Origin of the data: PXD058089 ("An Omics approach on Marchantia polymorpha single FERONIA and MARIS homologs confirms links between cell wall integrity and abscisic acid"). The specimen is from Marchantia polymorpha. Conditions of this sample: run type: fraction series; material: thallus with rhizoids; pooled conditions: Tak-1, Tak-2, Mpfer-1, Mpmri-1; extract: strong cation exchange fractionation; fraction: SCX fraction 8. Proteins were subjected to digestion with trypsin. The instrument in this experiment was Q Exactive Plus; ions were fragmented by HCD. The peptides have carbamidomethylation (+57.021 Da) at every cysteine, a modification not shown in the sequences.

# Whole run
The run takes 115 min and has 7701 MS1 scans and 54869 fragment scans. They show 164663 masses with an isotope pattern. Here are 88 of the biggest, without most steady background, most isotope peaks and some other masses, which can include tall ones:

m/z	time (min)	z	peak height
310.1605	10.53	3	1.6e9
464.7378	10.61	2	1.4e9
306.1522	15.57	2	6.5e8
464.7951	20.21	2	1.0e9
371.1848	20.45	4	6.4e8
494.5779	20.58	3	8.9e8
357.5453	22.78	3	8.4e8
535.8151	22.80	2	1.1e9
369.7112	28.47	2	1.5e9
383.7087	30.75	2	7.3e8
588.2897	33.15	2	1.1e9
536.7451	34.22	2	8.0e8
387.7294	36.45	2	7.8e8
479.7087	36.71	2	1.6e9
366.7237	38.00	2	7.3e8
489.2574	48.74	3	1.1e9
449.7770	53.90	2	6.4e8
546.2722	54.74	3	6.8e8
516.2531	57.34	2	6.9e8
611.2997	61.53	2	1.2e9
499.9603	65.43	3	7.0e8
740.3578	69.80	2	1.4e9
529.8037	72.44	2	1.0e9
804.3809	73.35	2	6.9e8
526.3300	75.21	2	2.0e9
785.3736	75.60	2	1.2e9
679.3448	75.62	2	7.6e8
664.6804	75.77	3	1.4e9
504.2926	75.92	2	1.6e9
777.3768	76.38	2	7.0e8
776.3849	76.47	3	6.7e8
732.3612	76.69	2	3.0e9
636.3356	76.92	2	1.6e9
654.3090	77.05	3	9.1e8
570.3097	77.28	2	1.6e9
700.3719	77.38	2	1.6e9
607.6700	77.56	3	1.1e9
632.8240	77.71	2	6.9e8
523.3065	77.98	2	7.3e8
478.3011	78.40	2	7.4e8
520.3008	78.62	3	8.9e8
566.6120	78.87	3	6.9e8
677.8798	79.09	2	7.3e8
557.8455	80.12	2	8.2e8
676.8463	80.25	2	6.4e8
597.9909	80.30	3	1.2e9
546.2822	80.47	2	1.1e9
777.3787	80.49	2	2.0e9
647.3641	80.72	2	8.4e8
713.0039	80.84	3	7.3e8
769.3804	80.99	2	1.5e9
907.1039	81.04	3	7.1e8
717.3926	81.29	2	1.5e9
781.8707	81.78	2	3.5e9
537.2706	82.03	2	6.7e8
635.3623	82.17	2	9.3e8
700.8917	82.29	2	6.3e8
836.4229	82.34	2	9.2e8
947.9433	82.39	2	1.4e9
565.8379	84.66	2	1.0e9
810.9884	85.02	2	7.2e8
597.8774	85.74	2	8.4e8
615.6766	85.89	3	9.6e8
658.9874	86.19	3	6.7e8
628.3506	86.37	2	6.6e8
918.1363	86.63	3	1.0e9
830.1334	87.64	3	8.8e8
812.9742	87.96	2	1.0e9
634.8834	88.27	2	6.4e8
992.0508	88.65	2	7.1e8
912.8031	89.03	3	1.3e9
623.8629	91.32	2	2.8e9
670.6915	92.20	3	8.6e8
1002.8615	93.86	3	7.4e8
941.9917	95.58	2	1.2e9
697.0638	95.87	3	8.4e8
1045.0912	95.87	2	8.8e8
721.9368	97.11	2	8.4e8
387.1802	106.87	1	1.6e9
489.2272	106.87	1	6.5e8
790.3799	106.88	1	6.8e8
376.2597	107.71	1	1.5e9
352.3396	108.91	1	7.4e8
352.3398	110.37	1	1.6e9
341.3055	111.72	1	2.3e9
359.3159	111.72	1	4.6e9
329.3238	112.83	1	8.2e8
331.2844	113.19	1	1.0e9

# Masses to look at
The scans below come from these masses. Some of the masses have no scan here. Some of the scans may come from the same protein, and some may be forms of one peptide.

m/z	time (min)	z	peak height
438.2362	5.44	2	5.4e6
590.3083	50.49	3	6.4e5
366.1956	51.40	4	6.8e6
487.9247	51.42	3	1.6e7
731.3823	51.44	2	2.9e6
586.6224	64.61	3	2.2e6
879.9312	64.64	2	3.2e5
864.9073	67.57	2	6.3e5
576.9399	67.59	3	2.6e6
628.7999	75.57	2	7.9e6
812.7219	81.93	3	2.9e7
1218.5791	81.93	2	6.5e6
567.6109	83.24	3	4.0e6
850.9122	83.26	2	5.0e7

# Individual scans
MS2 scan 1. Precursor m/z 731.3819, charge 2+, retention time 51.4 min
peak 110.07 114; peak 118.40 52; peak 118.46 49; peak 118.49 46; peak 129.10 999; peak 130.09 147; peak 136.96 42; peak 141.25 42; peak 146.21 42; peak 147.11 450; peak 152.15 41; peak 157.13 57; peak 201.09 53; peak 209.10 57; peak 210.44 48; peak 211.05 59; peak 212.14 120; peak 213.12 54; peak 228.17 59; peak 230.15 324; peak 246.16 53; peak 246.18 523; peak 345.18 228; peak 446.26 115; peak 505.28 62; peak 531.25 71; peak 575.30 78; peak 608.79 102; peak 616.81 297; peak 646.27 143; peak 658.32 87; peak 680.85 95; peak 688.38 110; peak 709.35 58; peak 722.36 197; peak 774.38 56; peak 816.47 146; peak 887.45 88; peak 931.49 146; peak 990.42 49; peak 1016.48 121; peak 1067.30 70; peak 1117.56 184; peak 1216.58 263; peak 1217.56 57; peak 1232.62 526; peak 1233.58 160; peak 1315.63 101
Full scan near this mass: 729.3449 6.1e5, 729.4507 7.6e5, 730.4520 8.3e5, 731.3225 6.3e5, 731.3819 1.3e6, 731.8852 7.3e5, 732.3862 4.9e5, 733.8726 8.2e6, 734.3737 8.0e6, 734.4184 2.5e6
Assigned peaks: [(129.10, "y1-18"), (130.09, "y1-17"), (147.11, "y1"), (201.09, "internal EA"), (212.14, "b2-18"), (213.12, "b2-17"), (228.17, "y2-18"), (230.15, "b2"), (246.18, "y2"), (345.18, "b3"), (446.26, "y4"), (531.25, "b4"), (575.30, "y5"), (608.79, "b10^2"), (616.81, "y10^2"), (646.27, "b5"), (658.32, "b11^2"), (680.85, "y11^2"), (688.38, "y6"), (722.36, "prec-18^2"), (774.38, "b6"), (816.47, "y7"), (887.45, "b7"), (931.49, "y8"), (1016.48, "b8"), (1117.56, "y9"), (1216.58, "b10"), (1232.62, "y10"), (1315.63, "b11")]
Candidate: TKDWDKLEAEVK
P(correct): 99%

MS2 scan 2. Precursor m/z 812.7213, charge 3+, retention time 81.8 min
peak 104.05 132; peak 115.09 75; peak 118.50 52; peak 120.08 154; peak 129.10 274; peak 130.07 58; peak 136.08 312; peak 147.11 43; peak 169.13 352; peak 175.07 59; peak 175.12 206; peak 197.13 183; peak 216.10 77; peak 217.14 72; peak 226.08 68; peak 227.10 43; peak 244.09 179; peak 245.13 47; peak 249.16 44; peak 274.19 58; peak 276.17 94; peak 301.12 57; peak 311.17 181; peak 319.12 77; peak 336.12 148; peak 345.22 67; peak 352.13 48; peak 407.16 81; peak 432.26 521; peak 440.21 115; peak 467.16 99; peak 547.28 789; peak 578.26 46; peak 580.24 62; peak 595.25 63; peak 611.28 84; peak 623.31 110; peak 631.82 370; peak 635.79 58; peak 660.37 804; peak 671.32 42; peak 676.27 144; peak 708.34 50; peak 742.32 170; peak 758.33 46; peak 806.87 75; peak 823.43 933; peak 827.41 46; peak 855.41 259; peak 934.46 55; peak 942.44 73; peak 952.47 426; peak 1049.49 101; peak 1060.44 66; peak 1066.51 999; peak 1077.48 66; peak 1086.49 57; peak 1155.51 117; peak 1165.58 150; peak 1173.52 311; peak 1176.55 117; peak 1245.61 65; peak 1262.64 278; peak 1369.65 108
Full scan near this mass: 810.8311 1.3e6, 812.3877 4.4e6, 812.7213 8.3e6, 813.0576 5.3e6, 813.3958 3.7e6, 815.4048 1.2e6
Assigned peaks: [(104.05, "Imm-M"), (120.08, "Imm-F"), (136.08, "Imm-Y"), (169.13, "internal PV-28"), (175.07, "internal SS"), (175.12, "y1"), (197.13, "internal PV"), (216.10, "b4-17^2"), (217.14, "internal MI-28"), (226.08, "internal NE-18"), (244.09, "internal NE"), (245.13, "internal MI"), (274.19, "y2"), (276.17, "b2"), (311.17, "internal PVN"), (319.12, "internal SSGS"), (336.12, "internal DGY"), (345.22, "y3"), (352.13, "internal GYM"), (407.16, "internal NEY"), (432.26, "y4"), (440.21, "internal PVNE"), (467.16, "internal DGYM"), (547.28, "y5"), (578.26, "b11-18^2"), (611.28, "b5"), (623.31, "y11-17^2"), (631.82, "y11^2"), (635.79, "b12^2"), (660.37, "y6"), (742.32, "b6"), (806.87, "b15^2"), (823.43, "y7"), (827.41, "a7"), (855.41, "b7"), (934.46, "y8-18"), (942.44, "b8"), (952.47, "y8"), (1049.49, "y9-17"), (1066.51, "y9"), (1086.49, "b10"), (1155.51, "b11-18"), (1165.58, "y10"), (1173.52, "b11"), (1245.61, "y11-17"), (1262.64, "y11"), (1369.65, "b13")]
Candidate: FKDGYMISSGSPVNEYIDSAVR picked at isotope +1
P(correct): 99%

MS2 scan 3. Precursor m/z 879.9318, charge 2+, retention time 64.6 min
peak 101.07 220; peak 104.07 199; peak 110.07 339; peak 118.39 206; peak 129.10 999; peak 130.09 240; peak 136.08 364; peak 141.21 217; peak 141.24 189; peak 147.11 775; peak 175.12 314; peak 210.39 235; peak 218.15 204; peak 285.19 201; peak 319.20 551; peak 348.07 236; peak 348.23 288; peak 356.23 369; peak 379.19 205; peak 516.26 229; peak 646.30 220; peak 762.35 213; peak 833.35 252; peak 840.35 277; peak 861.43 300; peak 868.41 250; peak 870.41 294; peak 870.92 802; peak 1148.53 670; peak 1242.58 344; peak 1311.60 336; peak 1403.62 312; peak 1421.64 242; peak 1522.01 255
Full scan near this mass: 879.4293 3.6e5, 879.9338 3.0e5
Assigned peaks: [(101.07, "Imm-Q"), (129.10, "y1-18"), (130.09, "y1-17"), (136.08, "Imm-Y"), (147.11, "y1"), (218.15, "y2"), (285.19, "b3"), (319.20, "y3"), (356.23, "b4"), (516.26, "b5"), (646.30, "b6-17"), (762.35, "b13-17^2"), (868.41, "y7"), (870.41, "prec-18^2"), (870.92, "prec-17^2"), (1148.53, "b10"), (1242.58, "y10"), (1311.60, "b11"), (1421.64, "b12-18")]
Candidate: KGVACFNLEEYQTAK picked at isotope +1
P(correct): 99%

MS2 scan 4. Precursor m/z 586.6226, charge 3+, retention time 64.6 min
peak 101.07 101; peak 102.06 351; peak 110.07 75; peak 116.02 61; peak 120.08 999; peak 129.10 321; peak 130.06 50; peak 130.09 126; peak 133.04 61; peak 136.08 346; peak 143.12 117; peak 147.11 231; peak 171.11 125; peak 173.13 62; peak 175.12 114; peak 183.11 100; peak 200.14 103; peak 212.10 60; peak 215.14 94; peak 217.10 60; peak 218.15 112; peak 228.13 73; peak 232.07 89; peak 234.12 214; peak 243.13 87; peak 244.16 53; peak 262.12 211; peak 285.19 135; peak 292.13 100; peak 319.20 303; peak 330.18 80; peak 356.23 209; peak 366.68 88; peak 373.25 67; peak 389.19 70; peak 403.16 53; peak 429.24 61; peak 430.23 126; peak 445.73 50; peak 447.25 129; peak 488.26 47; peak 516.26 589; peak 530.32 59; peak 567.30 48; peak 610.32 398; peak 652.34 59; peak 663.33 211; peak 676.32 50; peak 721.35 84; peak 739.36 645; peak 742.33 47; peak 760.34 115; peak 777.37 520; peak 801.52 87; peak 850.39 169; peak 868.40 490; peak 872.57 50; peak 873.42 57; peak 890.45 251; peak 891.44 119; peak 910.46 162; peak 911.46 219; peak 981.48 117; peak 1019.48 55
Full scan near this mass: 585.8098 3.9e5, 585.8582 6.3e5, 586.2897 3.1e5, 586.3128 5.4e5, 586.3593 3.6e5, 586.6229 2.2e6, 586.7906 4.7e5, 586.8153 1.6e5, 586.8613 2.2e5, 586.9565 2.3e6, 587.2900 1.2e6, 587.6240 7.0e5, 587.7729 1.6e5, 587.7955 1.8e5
Assigned peaks: [(101.07, "Imm-Q"), (102.06, "Imm-E"), (120.08, "Imm-F"), (129.10, "y1-18"), (130.09, "y1-17"), (133.04, "Imm-C(cam)"), (136.08, "Imm-Y"), (143.12, "internal VA-28"), (147.11, "y1"), (171.11, "internal VA"), (200.14, "y2-18"), (215.14, "internal LE-28"), (218.15, "y2"), (228.13, "internal NL"), (232.07, "internal AC"), (234.12, "internal FN-28"), (243.13, "internal LE"), (262.12, "internal FN"), (285.19, "b3"), (292.13, "internal YQ"), (319.20, "y3"), (356.23, "b4"), (389.19, "b7^2"), (429.24, "y4-18"), (430.23, "y4-17"), (445.73, "b8^2"), (447.25, "y4"), (488.26, "a5"), (516.26, "b5"), (610.32, "y5"), (663.33, "b6"), (721.35, "y6-18"), (739.36, "y6"), (760.34, "b7-17"), (777.37, "b7"), (850.39, "y7-18"), (868.40, "y7"), (873.42, "b8-17"), (890.45, "b8"), (981.48, "y8")]
Candidate: KGVACFNLEEYQTAK
P(correct): 99%

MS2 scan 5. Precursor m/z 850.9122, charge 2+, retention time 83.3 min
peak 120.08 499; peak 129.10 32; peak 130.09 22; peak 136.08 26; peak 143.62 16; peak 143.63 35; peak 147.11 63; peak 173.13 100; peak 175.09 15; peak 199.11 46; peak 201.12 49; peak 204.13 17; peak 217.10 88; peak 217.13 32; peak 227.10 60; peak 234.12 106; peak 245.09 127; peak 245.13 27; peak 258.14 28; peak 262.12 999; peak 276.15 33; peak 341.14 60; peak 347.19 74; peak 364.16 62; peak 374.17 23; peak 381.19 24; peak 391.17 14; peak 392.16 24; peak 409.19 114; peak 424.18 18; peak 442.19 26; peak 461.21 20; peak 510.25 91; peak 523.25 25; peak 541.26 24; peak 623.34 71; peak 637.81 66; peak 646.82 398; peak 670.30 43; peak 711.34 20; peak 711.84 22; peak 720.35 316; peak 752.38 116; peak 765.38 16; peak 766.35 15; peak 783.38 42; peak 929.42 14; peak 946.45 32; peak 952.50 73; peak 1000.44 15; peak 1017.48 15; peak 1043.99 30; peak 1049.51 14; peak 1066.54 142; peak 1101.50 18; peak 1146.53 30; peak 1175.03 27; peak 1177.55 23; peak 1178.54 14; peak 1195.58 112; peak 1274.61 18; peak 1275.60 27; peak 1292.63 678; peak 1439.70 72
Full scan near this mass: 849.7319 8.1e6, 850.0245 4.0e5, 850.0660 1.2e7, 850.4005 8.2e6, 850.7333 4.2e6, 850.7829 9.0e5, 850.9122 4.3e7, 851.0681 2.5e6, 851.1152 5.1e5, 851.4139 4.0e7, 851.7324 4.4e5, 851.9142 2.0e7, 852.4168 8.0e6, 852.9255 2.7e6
Assigned peaks: [(120.08, "Imm-F"), (129.10, "y1-18"), (130.09, "y1-17"), (136.08, "Imm-Y"), (147.11, "y1"), (173.13, "internal TV-28"), (199.11, "internal PE-28"), (201.12, "internal TV"), (217.13, "internal FP-28"), (227.10, "internal PE"), (234.12, "a2"), (245.09, "b2-17"), (245.13, "internal FP"), (258.14, "y2-18"), (262.12, "b2"), (276.15, "y2"), (341.14, "internal PEN"), (347.19, "y3"), (374.17, "internal FPE"), (381.19, "a3"), (391.17, "b3-18"), (392.16, "b3-17"), (409.19, "b3"), (442.19, "internal PENT"), (510.25, "y4"), (541.26, "internal PENTV"), (623.34, "y5"), (637.81, "y11-18^2"), (646.82, "y11^2"), (670.30, "internal PENTVE"), (711.34, "y12-18^2"), (711.84, "y12-17^2"), (720.35, "y12^2"), (752.38, "y6"), (952.50, "y8"), (1049.51, "y9-17"), (1066.54, "y9"), (1178.54, "y10-17"), (1195.58, "y10"), (1275.60, "y11-17"), (1292.63, "y11"), (1439.70, "y12")]
Candidate: FNFPENTVELYAEK
P(correct): 99%

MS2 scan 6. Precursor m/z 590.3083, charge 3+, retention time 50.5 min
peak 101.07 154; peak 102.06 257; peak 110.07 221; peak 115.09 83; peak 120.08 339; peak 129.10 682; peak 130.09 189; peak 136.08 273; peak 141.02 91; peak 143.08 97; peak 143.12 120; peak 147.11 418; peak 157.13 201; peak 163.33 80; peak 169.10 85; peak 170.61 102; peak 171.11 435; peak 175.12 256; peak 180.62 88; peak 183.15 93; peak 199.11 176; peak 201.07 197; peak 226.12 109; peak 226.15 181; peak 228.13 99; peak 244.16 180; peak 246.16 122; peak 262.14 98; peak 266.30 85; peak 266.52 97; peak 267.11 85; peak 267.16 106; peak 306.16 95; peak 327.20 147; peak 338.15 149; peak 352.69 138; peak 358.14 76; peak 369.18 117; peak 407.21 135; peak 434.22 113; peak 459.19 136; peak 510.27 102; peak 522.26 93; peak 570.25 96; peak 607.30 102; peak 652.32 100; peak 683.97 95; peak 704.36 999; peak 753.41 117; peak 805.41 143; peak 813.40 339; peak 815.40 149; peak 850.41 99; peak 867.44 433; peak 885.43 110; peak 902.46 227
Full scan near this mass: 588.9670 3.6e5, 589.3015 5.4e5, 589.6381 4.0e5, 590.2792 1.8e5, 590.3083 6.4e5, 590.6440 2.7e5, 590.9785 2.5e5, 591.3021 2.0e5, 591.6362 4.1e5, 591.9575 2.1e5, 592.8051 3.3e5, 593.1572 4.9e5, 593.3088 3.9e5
Assigned peaks: [(102.06, "Imm-E"), (129.10, "y1-18"), (130.09, "y1-17"), (147.11, "y1"), (171.11, "a2"), (199.11, "b2"), (327.20, "b3"), (352.69, "y6^2"), (358.14, "internal PME"), (434.22, "b8^2"), (459.19, "internal TPME"), (607.30, "y5"), (704.36, "y6"), (753.41, "b7"), (805.41, "y7"), (867.44, "b8"), (885.43, "y8-17"), (902.46, "y8")]
Candidate: TPKPLSENPTPMETVK
P(correct): 99%

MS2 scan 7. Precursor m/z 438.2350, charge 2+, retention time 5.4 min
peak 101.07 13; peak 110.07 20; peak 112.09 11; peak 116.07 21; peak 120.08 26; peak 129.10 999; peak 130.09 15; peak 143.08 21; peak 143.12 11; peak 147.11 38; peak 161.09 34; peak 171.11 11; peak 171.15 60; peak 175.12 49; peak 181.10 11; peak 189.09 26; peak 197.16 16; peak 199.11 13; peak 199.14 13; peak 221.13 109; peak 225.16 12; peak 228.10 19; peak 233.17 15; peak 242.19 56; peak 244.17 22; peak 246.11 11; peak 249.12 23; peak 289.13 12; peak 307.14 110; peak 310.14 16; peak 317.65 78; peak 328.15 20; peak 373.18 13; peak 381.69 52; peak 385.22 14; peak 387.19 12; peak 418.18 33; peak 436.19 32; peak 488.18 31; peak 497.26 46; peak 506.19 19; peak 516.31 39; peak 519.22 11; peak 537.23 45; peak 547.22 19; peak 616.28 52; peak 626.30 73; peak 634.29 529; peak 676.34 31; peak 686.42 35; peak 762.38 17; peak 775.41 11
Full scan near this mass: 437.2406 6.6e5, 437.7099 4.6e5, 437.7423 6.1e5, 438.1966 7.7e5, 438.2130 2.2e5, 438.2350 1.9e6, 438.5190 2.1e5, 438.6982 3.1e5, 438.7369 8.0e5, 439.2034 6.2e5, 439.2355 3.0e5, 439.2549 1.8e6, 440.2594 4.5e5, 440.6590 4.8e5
Assigned peaks: [(129.10, "y1-18"), (130.09, "y1-17"), (147.11, "y1"), (225.16, "b2-17"), (242.19, "b2"), (289.13, "y2-18"), (307.14, "y2"), (310.14, "internal PTE-18"), (317.65, "y5^2"), (328.15, "internal PTE"), (373.18, "y6-17^2"), (381.69, "y6^2"), (418.18, "y3-18"), (436.19, "y3"), (488.18, "internal PTEC"), (519.22, "y4-18"), (537.23, "y4"), (616.28, "y5-18"), (634.29, "y5"), (762.38, "y6")]
Candidate: IKPTECK
P(correct): 99%

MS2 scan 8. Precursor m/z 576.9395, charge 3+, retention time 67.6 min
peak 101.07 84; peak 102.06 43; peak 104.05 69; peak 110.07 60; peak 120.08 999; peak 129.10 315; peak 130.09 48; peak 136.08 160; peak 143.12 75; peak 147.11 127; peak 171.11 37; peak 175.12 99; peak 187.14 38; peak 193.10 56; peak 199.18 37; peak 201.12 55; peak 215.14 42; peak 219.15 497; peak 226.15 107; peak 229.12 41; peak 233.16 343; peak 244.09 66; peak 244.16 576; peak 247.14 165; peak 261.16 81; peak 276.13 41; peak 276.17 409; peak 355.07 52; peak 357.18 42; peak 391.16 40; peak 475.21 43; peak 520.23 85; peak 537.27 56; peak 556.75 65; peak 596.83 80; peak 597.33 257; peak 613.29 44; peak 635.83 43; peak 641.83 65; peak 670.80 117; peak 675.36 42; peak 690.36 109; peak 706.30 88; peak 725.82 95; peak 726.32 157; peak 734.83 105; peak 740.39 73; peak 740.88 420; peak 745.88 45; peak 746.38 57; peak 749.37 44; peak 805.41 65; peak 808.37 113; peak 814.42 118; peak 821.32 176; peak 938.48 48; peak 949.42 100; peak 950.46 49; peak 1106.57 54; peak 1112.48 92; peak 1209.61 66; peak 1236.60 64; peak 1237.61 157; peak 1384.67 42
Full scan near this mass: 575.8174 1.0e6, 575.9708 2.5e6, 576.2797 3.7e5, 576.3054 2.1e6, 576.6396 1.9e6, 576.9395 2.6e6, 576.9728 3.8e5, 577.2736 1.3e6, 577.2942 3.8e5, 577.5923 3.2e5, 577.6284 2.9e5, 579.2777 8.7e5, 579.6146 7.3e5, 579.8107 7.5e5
Assigned peaks: [(101.07, "Imm-Q"), (102.06, "Imm-E"), (120.08, "Imm-F"), (136.08, "Imm-Y"), (175.12, "y1"), (201.12, "internal DI-28"), (229.12, "internal DI"), (233.16, "a2"), (244.09, "internal QD"), (261.16, "b2"), (276.13, "internal FQ"), (276.17, "y2"), (357.18, "internal QDI"), (391.16, "internal FQD"), (475.21, "y8^2"), (520.23, "y4"), (556.75, "y9^2"), (613.29, "y10^2"), (670.80, "y11^2"), (706.30, "y6"), (725.82, "y12-18^2"), (726.32, "y12-17^2"), (734.83, "y12^2"), (808.37, "y13^2"), (821.32, "y7"), (949.42, "y8"), (1112.48, "y9")]
Candidate: LFQDIYKDADEDTR
P(correct): 99%

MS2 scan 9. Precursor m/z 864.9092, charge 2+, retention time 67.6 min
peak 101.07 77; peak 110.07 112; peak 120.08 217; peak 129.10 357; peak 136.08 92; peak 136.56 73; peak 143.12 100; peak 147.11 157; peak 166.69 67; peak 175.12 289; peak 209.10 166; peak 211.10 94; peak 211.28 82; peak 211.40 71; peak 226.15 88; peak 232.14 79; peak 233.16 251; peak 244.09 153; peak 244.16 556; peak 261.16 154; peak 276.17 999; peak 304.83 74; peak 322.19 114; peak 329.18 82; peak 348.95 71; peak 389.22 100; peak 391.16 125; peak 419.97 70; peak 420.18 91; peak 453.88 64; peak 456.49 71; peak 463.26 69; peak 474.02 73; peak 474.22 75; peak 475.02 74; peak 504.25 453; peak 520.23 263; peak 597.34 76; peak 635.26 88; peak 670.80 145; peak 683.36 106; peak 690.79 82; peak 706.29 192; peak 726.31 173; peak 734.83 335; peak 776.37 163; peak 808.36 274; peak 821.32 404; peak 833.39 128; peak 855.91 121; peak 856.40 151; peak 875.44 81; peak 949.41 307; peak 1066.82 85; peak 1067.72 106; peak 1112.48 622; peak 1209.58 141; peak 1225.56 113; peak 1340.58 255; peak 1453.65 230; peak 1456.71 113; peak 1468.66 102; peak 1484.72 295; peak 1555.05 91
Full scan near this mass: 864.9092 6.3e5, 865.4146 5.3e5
Same neutral mass as scan 8, in a different charge state and at about the same time. Recurring here: that scan's y4, y6, y7, y8, y9, y11^2, y12^2 and y13^2.
Assigned peaks: [(101.07, "Imm-Q"), (120.08, "Imm-F"), (136.08, "Imm-Y"), (175.12, "y1"), (233.16, "a2"), (244.09, "internal QD"), (261.16, "b2"), (276.17, "y2"), (389.22, "b3"), (391.16, "internal FQD"), (504.25, "b4"), (520.23, "y4"), (635.26, "y5"), (670.80, "y11^2"), (706.29, "y6"), (726.31, "y12-17^2"), (734.83, "y12^2"), (808.36, "y13^2"), (821.32, "y7"), (855.91, "prec-18^2"), (856.40, "prec-17^2"), (949.41, "y8"), (1112.48, "y9"), (1209.58, "b10"), (1225.56, "y10"), (1340.58, "y11"), (1453.65, "b12"), (1468.66, "y12")]
Candidate: LFQDIYKDADEDTR
P(correct): 99%

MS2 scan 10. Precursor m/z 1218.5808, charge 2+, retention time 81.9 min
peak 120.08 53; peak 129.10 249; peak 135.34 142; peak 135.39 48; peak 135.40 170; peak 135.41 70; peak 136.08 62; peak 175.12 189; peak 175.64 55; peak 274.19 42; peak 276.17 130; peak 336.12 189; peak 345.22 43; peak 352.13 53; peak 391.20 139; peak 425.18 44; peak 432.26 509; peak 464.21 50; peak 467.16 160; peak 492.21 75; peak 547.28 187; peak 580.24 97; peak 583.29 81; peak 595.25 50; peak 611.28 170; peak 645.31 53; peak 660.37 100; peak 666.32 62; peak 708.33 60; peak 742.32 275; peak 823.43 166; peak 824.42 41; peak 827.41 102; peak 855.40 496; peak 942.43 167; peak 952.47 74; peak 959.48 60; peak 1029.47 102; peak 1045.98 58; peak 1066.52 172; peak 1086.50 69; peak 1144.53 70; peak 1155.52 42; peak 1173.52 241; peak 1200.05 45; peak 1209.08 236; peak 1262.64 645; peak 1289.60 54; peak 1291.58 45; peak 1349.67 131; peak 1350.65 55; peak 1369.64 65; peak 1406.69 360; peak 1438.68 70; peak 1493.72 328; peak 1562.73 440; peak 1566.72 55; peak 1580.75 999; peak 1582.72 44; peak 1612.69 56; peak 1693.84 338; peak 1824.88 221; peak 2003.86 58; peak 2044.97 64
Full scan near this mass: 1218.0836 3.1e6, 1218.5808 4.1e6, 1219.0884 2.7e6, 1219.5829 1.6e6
Assigned peaks: [(120.08, "Imm-F"), (136.08, "Imm-Y"), (175.12, "y1"), (274.19, "y2"), (276.17, "b2"), (336.12, "internal DGY"), (345.22, "y3"), (352.13, "internal GYM"), (391.20, "b3"), (432.26, "y4"), (464.21, "internal KDGY"), (467.16, "internal DGYM"), (547.28, "y5"), (583.29, "a5"), (611.28, "b5"), (660.37, "y6"), (742.32, "b6"), (823.43, "y7"), (827.41, "a7"), (855.40, "b7"), (942.43, "b8"), (952.47, "y8"), (1029.47, "b9"), (1066.52, "y9"), (1086.50, "b10"), (1144.53, "y21^2"), (1155.52, "b11-18"), (1173.52, "b11"), (1209.08, "prec-18^2"), (1262.64, "y11"), (1349.67, "y12"), (1369.64, "b13"), (1406.69, "y13"), (1493.72, "y14"), (1562.73, "y15-18"), (1580.75, "y15"), (1693.84, "y16"), (1824.88, "y17"), (2044.97, "y19")]
Candidate: FKDGYMISSGSPVNEYIDSAVR picked at isotope +1
P(correct): 99%

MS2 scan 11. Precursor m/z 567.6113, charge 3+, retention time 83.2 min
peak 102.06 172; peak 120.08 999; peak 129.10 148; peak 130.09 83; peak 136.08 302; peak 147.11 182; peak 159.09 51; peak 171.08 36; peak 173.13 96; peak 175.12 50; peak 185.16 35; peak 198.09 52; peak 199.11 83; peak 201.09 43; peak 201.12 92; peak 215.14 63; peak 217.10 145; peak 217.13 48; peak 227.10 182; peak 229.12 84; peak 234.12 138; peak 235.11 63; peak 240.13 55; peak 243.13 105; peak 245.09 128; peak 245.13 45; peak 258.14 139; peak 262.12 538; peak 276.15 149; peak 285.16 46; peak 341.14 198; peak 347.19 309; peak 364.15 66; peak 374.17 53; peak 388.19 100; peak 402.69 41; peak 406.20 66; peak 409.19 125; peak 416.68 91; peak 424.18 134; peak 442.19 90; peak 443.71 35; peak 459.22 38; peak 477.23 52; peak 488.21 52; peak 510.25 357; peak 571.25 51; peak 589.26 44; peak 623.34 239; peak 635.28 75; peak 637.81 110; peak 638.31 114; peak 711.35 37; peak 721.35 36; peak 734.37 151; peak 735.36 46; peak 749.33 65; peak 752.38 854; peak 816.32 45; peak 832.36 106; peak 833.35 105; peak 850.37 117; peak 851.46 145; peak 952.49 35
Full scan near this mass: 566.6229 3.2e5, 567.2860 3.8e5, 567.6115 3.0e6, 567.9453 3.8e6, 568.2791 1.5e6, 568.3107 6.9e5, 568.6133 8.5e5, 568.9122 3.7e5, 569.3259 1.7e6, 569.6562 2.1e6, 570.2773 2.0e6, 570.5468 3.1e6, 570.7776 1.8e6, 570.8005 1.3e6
Same neutral mass as scan 5, at another charge and at about the same time. The peaks in common include that scan's b3, y1, y2, y3, y4, y5, y6 and y8.
Assigned peaks: [(102.06, "Imm-E"), (120.08, "Imm-F"), (129.10, "y1-18"), (130.09, "y1-17"), (136.08, "Imm-Y"), (147.11, "y1"), (173.13, "internal TV-28"), (199.11, "internal PE-28"), (201.09, "internal AE"), (201.12, "internal TV"), (215.14, "internal EL-28"), (217.13, "internal FP-28"), (227.10, "internal PE"), (229.12, "internal VE"), (234.12, "a2"), (235.11, "internal YA"), (243.13, "internal EL"), (245.09, "b2-17"), (245.13, "internal FP"), (258.14, "y2-18"), (262.12, "b2"), (276.15, "y2"), (341.14, "internal PEN"), (347.19, "y3"), (374.17, "internal FPE"), (409.19, "b3"), (442.19, "internal PENT"), (477.23, "internal ELYA"), (488.21, "internal NFPE"), (510.25, "y4"), (623.34, "y5"), (635.28, "b5"), (637.81, "y11-18^2"), (638.31, "y11-17^2"), (711.35, "y12-18^2"), (734.37, "y6-18"), (735.36, "y6-17"), (749.33, "b6"), (752.38, "y6"), (832.36, "b7-18"), (833.35, "b7-17"), (850.37, "b7"), (952.49, "y8")]
Candidate: FNFPENTVELYAEK
P(correct): 99%

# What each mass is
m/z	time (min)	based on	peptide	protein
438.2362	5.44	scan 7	IKPTECK	Uncharacterized protein (A0A176WGM4)
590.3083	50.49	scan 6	TPKPLSENPTPMETVK	Uncharacterized protein (A0A176WGM4)
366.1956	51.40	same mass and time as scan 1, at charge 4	TKDWDKLEAEVK	Uncharacterized protein (A0A176WGM4)
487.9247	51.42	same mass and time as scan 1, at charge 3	TKDWDKLEAEVK	Uncharacterized protein (A0A176WGM4)
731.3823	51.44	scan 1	TKDWDKLEAEVK	Uncharacterized protein (A0A176WGM4)
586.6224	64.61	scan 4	KGVACFNLEEYQTAK	Uncharacterized protein (A0A176WGM4)
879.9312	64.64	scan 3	KGVACFNLEEYQTAK picked at isotope +1	Uncharacterized protein (A0A176WGM4)
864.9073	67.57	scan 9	LFQDIYKDADEDTR	Uncharacterized protein (A0A176WGM4)
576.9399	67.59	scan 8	LFQDIYKDADEDTR	Uncharacterized protein (A0A176WGM4)
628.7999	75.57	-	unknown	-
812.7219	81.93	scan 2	FKDGYMISSGSPVNEYIDSAVR picked at isotope +1	30S ribosomal protein S3, chloroplastic (A0A176VRR6)
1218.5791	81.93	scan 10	FKDGYMISSGSPVNEYIDSAVR picked at isotope +1	30S ribosomal protein S3, chloroplastic (A0A176VRR6)
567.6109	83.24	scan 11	FNFPENTVELYAEK	30S ribosomal protein S3, chloroplastic (A0A176VRR6)
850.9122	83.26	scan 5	FNFPENTVELYAEK	30S ribosomal protein S3, chloroplastic (A0A176VRR6)

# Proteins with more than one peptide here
- Scans 1, 3, 4, 6, 7, 8 and 9: 5 peptides of Uncharacterized protein (AXG93_3017s1510, A0A176WGM4). These scans cover residues 76-90, 131-146, 237-243, 295-306 and 323-336 of its 378 residues.
- Scans 2, 5, 10 and 11: 2 peptides of 30S ribosomal protein S3, chloroplastic (AXG93_2930s1060, A0A176VRR6). These scans cover residues 105-118 and 180-201 of its 260 residues.